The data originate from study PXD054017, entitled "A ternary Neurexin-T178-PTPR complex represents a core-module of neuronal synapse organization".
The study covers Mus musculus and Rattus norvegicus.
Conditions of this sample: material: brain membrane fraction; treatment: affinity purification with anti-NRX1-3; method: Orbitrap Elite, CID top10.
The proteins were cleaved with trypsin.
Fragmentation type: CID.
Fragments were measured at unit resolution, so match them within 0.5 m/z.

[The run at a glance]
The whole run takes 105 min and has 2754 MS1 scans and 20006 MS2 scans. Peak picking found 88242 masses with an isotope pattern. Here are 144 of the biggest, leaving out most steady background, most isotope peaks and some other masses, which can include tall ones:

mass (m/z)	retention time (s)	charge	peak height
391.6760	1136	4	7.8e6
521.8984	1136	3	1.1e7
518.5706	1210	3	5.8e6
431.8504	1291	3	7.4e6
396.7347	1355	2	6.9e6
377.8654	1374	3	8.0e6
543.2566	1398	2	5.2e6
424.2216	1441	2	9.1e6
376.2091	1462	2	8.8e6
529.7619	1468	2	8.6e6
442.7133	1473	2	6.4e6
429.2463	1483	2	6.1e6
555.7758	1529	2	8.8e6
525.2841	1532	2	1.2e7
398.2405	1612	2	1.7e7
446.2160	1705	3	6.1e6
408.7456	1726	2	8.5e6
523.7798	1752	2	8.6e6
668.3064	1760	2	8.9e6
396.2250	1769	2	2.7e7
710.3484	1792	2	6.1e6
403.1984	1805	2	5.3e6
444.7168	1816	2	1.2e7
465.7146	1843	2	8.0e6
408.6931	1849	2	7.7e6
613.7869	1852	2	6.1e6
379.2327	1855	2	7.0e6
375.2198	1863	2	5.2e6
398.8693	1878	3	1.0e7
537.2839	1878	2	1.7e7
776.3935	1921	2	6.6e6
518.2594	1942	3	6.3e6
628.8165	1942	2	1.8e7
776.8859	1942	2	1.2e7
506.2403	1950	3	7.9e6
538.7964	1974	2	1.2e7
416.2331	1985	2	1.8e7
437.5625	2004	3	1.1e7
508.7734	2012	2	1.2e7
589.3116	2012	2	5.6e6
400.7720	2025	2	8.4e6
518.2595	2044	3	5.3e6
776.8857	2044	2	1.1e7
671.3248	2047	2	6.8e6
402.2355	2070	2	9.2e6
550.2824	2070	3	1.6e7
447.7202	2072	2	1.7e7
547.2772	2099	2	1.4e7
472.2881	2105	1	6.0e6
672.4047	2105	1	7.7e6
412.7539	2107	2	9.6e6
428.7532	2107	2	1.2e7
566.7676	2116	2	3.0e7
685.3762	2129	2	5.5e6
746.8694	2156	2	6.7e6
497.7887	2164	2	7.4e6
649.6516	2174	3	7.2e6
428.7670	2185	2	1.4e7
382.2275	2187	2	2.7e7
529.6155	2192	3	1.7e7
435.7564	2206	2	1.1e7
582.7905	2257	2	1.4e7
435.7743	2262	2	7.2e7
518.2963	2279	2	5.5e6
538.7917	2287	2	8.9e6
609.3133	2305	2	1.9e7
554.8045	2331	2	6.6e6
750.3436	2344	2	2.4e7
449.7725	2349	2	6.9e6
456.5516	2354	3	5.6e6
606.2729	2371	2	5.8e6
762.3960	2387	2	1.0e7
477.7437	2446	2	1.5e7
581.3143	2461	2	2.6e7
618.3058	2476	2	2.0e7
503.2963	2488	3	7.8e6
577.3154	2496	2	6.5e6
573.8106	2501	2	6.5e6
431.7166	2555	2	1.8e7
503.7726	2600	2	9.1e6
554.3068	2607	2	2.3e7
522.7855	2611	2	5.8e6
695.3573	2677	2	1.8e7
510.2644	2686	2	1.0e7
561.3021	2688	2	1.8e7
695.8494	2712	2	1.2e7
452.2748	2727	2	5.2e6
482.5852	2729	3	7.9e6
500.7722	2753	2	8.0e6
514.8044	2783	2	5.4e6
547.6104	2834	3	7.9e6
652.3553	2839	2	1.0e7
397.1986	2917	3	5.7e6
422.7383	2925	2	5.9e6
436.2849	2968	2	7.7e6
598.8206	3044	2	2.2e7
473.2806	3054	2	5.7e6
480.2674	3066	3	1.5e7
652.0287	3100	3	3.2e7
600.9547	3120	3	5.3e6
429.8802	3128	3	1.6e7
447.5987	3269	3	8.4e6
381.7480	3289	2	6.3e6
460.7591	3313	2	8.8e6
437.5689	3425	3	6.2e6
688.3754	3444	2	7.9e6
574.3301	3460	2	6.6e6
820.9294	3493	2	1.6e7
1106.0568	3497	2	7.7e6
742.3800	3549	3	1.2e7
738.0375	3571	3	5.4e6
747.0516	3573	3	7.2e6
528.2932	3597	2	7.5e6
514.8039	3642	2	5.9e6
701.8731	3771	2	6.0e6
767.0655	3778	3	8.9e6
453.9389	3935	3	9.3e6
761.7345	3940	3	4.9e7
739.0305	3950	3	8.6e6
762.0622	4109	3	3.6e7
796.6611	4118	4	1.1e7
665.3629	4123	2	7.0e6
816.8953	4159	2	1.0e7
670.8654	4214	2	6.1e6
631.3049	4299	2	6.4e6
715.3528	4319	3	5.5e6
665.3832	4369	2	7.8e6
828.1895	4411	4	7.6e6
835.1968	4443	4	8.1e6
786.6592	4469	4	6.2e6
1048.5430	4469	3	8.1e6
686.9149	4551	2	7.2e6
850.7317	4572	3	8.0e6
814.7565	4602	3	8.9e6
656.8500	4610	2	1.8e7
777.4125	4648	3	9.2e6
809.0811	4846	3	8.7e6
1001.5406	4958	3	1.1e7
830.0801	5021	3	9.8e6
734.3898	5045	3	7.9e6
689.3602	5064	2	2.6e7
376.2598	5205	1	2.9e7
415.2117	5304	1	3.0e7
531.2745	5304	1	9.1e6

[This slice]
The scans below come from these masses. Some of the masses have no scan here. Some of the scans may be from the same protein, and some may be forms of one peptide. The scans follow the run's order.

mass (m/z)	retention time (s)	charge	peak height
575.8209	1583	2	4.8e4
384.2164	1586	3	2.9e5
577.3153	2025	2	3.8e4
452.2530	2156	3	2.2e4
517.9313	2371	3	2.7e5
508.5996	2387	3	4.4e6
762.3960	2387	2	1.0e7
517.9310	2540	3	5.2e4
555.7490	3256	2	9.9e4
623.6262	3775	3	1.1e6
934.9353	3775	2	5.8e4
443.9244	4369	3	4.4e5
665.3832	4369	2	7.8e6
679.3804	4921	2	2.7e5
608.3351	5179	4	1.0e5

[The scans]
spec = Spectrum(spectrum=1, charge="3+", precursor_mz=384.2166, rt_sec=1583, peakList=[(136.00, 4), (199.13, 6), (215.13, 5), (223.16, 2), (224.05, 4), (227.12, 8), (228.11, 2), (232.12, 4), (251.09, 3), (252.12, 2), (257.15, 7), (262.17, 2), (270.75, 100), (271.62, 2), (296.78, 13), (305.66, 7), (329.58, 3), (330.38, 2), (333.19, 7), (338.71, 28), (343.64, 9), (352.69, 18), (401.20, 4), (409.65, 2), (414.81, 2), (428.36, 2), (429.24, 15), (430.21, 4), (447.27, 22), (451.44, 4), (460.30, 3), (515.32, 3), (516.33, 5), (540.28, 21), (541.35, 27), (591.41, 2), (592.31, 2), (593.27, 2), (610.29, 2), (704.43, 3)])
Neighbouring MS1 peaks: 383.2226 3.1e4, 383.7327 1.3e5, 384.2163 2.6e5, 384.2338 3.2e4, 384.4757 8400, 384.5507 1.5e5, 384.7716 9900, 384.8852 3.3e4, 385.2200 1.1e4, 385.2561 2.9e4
Best match: LRGTLYNTGR 99%
Peak annotations:
232.12,y2
333.19,y3
447.27,y4
610.29,y5
305.66,y5^2
541.35,b5
270.75,b5^2
704.43,b6
352.69,b6^2
460.30,b8^2
429.24,y4-H2O
592.31,y5-H2O
296.78,y5-H2O^2
343.64,b6-H2O^2
136.00,imm(Y)

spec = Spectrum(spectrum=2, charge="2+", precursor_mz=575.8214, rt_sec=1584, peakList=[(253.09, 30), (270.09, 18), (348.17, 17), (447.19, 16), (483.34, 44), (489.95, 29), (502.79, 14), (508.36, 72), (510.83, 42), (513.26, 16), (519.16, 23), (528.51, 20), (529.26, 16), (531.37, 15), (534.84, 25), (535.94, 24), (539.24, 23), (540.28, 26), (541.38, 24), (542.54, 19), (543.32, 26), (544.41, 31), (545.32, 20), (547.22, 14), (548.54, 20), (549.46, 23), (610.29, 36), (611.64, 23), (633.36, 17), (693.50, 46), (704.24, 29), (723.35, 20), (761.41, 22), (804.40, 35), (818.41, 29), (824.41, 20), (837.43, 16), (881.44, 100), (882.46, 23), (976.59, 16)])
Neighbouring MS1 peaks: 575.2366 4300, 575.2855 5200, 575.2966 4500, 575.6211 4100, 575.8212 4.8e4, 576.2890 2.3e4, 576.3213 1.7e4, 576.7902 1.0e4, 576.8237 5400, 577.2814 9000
Best match: LRGTLYNTGR 99%
Peak annotations:
447.19,y4
610.29,y5
723.35,y6
824.41,y7
881.44,y8
270.09,b2
818.41,b7
976.59,b9
253.09,b2-NH3
882.46,y8 13C

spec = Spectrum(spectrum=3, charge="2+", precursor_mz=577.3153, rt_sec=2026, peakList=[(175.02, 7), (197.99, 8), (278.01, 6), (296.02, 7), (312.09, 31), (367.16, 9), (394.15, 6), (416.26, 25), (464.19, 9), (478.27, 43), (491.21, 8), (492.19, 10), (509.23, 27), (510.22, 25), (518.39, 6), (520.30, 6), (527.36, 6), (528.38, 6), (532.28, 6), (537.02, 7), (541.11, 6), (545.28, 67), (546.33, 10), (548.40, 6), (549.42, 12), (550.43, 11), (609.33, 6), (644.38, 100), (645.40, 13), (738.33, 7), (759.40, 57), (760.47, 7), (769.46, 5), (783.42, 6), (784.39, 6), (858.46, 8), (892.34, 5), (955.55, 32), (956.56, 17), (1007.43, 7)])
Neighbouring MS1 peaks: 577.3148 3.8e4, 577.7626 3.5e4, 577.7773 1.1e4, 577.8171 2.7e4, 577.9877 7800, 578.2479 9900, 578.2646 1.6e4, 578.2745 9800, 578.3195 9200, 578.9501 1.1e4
Best match: (pyro)-QSPVDVELKR 99%
Peak annotations:
175.02,y1
416.26,y3
545.28,y4
644.38,y5
759.40,y6
858.46,y7
955.55,y8
478.27,y8^2
296.02,b3
510.22,b5
609.33,b6
738.33,b7
527.36,y4-H2O
278.01,b3-H2O
492.19,b5-H2O
367.16,a4
546.33,y4 13C
645.40,y5 13C
760.47,y6 13C
956.56,y8 13C

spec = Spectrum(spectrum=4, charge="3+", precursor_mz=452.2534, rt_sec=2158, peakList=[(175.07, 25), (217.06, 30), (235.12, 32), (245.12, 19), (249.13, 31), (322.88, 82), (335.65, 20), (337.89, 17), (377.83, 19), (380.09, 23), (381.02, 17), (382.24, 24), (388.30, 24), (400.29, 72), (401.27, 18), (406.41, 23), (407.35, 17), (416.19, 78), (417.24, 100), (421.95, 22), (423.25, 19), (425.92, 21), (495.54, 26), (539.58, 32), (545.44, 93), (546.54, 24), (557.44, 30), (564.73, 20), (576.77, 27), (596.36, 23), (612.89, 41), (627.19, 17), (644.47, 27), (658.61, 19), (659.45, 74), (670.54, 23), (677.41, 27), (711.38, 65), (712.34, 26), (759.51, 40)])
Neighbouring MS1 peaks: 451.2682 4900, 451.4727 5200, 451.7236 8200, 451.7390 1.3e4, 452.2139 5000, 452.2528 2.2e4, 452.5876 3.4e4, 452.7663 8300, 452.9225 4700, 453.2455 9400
Compared with scan 3, this peptide measures about 201.12 Da heavier. Recurring here: scan 3's y1, y3, y4, y5 and y6. Moved by the same mass: that scan's b5 to 711.38 (b6 here).
Best match: (fo)-RQSPVDVELKR 55%; else RQS(fo)PVDVELKR 30%
These differ only in where the modification sits.
Peak annotations for the leading candidate:
175.07,y1
416.19,y3
545.44,y4
644.47,y5
322.88,y5^2
759.51,y6
400.29,b3
249.13,b4^2
596.36,b5
711.38,b6
382.24,b3-H2O
401.27,b3 13C
546.54,y4 13C
712.34,b6 13C

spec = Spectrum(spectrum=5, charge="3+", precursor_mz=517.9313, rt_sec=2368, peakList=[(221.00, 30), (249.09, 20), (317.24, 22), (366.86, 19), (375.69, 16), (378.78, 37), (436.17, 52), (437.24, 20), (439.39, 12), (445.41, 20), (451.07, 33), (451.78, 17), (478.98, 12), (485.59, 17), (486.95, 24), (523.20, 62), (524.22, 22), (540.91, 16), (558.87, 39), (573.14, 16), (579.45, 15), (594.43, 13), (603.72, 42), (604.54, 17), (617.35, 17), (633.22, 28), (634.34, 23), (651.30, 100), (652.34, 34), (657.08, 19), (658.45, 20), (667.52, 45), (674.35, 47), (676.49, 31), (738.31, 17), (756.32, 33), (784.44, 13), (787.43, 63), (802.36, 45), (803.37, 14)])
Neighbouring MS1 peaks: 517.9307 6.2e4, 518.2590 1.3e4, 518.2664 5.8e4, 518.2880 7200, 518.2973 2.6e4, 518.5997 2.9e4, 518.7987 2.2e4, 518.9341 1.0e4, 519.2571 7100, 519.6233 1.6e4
Best match: VTQGTTS(fo)VVQSFNR 15%; else VTQGTT(fo)SVVQSFNR 10%; else VTQGT(fo)TSVVQSFNR 5%
These differ only in where the modification sits.
Peak annotations for the leading candidate:
436.17,y3
523.20,y4
651.30,y5
375.69,y6^2
676.49,y12^2
802.36,b8
451.07,b9^2
558.87,b11^2
633.22,y5-H2O
437.24,y3 13C
524.22,y4 13C
652.34,y5 13C
803.37,b8 13C

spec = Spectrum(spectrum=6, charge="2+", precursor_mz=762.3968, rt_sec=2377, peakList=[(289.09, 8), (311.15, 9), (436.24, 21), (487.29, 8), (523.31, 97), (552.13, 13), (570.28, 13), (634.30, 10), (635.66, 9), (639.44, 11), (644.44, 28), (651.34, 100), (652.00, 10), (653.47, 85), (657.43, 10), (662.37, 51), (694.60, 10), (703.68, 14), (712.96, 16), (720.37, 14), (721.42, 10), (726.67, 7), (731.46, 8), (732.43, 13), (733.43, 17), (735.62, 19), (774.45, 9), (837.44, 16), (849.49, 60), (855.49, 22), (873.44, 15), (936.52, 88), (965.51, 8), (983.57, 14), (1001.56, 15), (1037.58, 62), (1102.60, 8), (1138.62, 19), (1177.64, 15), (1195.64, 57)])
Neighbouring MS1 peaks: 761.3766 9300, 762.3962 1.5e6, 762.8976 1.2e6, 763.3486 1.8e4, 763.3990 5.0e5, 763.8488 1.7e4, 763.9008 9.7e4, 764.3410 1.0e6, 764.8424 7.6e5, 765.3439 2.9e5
Best match: VTQGTTSVVQSFNR 99%
Peak annotations:
289.09,y2
436.24,y3
523.31,y4
651.34,y5
849.49,y7
936.52,y8
1037.58,y9
1138.62,y10
1195.64,y11
662.37,y12^2
712.96,y13^2
487.29,b5
774.45,b8
873.44,b9
1001.56,b10
634.30,y5-NH3
732.43,y6-H2O
733.43,y6-NH3
1177.64,y11-H2O
653.47,y12-H2O^2
311.15,b3-H2O
570.28,b6-H2O
657.43,b7-H2O
855.49,b9-H2O
983.57,b10-H2O

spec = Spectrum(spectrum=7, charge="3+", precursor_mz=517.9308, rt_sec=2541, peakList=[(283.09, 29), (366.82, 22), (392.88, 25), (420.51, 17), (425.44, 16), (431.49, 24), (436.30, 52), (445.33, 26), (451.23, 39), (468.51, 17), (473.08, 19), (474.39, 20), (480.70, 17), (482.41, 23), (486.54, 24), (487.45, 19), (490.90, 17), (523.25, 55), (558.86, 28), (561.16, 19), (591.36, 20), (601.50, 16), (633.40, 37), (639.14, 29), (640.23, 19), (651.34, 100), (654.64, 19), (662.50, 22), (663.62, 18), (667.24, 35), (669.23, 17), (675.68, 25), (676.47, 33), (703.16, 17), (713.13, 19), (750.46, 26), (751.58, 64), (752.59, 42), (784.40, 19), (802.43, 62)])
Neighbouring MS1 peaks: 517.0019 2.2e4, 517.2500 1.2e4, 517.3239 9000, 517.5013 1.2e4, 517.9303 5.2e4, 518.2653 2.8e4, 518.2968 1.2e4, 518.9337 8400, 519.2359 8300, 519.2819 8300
Best match: (fo)-VTQGTTSVVQSFNR 30%; else VTQGTTS(fo)VVQSFNR 25%; else VTQGTT(fo)SVVQSFNR 15%; else VTQGT(fo)TSVVQSFNR 10%
These differ only in where the modification sits.
Peak annotations for the leading candidate:
436.30,y3
523.25,y4
651.34,y5
750.46,y6
425.44,y7^2
662.50,y12^2
713.13,y13^2
802.43,b8
451.23,b9^2
558.86,b11^2
784.40,b8-H2O
392.88,b8-H2O^2

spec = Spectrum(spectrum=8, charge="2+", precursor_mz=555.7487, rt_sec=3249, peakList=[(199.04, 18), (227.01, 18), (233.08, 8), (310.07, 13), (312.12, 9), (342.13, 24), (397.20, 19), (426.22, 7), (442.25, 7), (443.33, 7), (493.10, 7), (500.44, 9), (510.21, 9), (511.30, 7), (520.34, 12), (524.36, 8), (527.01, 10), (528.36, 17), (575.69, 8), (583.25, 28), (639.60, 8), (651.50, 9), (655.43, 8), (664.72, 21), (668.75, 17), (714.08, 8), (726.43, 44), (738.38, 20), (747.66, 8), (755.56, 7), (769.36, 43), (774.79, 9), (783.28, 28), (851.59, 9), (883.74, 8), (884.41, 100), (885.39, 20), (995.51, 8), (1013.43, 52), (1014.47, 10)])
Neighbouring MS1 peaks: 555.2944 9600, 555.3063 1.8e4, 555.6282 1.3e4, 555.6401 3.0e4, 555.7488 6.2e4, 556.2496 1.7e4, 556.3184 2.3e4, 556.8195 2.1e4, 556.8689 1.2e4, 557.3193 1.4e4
Best match: PEDWWSYK 99%
Peak annotations:
310.07,y2
397.20,y3
583.25,y4
769.36,y5
884.41,y6
1013.43,y7
227.01,b2
342.13,b3
995.51,y7-H2O
510.21,b4-H2O
783.28,b6-H2O
199.04,a2
885.39,y6 13C
1014.47,y7 13C

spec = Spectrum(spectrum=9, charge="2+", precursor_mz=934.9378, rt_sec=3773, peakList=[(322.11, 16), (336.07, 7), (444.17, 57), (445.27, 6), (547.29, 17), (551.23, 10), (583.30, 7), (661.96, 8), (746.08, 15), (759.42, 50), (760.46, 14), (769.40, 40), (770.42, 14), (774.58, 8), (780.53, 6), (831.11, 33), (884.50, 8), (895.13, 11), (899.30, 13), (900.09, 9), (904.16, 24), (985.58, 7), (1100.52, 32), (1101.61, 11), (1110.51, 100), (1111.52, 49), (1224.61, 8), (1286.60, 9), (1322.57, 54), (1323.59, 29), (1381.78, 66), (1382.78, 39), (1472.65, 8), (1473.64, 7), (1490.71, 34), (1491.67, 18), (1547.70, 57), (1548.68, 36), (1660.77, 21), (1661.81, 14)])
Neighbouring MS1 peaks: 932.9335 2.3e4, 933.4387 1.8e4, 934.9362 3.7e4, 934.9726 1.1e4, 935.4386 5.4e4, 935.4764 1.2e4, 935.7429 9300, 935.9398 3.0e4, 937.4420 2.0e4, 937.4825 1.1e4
Relative to scan 8, this peptide measures about 758.38 Da heavier. Recurring here: scan 8's y4, y5 and y6. Moved by the same mass: scan 8's b2 to 985.58 (b10 here), b3 to 1100.52 (b11 here).
Best match: AHIGPAPDPEDWWSYK 99%
Peak annotations:
583.30,y4
769.40,y5
884.50,y6
1110.51,y8
1322.57,y10
661.96,y10^2
1490.71,y12
746.08,y12^2
1547.70,y13
774.58,y13^2
1660.77,y14
831.11,y14^2
899.30,y15^2
322.11,b3
547.29,b6
759.42,b8
985.58,b10
1100.52,b11
551.23,b11^2
1286.60,b12
780.53,b14^2
760.46,b8 13C
770.42,y5 13C
1101.61,b11 13C
1111.52,y8 13C
1323.59,y10 13C
1491.67,y12 13C
1548.68,y13 13C
1661.81,y14 13C

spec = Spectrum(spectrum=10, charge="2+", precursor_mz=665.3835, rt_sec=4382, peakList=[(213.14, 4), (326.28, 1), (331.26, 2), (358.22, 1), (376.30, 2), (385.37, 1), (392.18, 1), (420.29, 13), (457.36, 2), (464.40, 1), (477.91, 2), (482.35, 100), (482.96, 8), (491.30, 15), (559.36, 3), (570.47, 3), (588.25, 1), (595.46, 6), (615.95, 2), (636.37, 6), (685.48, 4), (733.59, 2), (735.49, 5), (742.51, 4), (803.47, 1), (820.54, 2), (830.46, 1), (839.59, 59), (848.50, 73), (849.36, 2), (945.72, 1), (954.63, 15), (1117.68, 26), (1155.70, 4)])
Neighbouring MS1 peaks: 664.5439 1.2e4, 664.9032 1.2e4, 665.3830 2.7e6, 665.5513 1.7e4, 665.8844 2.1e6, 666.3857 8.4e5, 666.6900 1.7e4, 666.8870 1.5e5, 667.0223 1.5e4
Best match: VLYDPFLPPLR 99%
Peak annotations:
385.37,y3
482.35,y4
595.46,y5
742.51,y6
839.59,y7
420.29,y7^2
954.63,y8
477.91,y8^2
1117.68,y9
559.36,y9^2
615.95,y10^2
213.14,b2
376.30,b3
491.30,b4
735.49,b6
848.50,b7
1155.70,b10
464.40,y4-H2O
570.47,b5-H2O
830.46,b7-H2O
820.54,a7
849.36,b7 13C

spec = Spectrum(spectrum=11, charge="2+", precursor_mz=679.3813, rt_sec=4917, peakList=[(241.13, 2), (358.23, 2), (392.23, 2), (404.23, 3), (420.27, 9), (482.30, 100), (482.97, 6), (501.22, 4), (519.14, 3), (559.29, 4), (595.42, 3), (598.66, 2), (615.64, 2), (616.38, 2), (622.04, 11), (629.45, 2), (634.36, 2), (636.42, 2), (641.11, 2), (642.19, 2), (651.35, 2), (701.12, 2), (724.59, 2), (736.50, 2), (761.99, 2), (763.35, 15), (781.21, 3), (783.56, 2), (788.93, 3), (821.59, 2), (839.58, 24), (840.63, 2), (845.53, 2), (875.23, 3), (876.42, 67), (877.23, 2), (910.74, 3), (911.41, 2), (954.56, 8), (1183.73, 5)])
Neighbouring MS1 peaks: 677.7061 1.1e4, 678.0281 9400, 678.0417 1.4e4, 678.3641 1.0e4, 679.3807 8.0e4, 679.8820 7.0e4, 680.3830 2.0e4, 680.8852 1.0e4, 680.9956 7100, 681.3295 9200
Against scan 10, the neutral mass is about 28.00 Da heavier. Shared peaks include that scan's y4, y5, y7, y7^2, y8 and y9^2. Moved by the same mass: scan 10's b2 to 241.13, b3 to 404.23, b4 to 519.14, b6 to 763.35, b7 to 876.42.
Best match: (fo)-VLYDPFLPPLR 90%
Peak annotations:
482.30,y4
595.42,y5
839.58,y7
420.27,y7^2
954.56,y8
559.29,y9^2
241.13,b2
404.23,b3
519.14,b4
616.38,b5
763.35,b6
876.42,b7
1183.73,b10
501.22,b4-H2O
840.63,y7 13C
877.23,b7 13C

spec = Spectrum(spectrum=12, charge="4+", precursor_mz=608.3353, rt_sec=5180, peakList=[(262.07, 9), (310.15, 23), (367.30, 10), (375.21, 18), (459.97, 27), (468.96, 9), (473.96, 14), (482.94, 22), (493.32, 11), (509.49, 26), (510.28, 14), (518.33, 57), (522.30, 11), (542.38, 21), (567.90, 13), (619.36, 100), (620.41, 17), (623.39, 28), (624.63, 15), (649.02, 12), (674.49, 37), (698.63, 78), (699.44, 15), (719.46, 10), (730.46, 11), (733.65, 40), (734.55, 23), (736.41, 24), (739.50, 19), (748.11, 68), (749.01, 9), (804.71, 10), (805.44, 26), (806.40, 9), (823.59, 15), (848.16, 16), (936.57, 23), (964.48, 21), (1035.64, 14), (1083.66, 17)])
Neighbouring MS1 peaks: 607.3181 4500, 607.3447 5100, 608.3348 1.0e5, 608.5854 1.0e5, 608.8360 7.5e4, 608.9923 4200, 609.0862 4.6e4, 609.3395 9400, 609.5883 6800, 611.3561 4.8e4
Best match: GPNGLAILSLFVNVAGSSNPFLSR 99%
Peak annotations:
262.07,y2
375.21,y3
522.30,y4
619.36,y5
310.15,y5^2
367.30,y6^2
964.48,y9
482.94,y9^2
1035.64,y10
518.33,y10^2
567.90,y11^2
674.49,y13^2
748.11,y14^2
804.71,y15^2
848.16,y16^2
623.39,b7
736.41,b8
823.59,b9
936.57,b10
468.96,b10^2
1083.66,b11
649.02,b13^2
698.63,b14^2
719.46,b8-NH3
805.44,b9-H2O
733.65,b15^2 or y6
620.41,y5 13C
806.40,b9-H2O 13C

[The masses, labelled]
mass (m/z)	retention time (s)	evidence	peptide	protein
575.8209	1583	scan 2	LRGTLYNTGR	Ca11
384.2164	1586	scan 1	LRGTLYNTGR	Ca11
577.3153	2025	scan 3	(pyro)-QSPVDVELKR	Ca11
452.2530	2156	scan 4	(fo)-RQSPVDVELKR (site uncertain)	Ca11
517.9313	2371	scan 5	VTQGTTS(fo)VVQSFNR (only a guess)	-
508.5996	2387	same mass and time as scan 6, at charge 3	VTQGTTSVVQSFNR	-
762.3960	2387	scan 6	VTQGTTSVVQSFNR	-
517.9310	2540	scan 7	(fo)-VTQGTTSVVQSFNR (only a guess)	-
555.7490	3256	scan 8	PEDWWSYK	Ca11
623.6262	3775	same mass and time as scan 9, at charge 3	AHIGPAPDPEDWWSYK	Ca11
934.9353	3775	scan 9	AHIGPAPDPEDWWSYK	Ca11
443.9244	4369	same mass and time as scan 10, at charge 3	VLYDPFLPPLR	Ca11
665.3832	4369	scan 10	VLYDPFLPPLR	Ca11
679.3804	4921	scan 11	(fo)-VLYDPFLPPLR	Ca11
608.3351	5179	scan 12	GPNGLAILSLFVNVAGSSNPFLSR	Ca11

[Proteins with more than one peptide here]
- Scans 1, 2, 3, 4, 8, 9, 10, 11 and 12: 7 peptides of Carbonic anhydrase-related protein 11 (Ca11, O70354). These scans cover residues 23-38, 67-88, 96-105 and 177-200 of its 328 residues.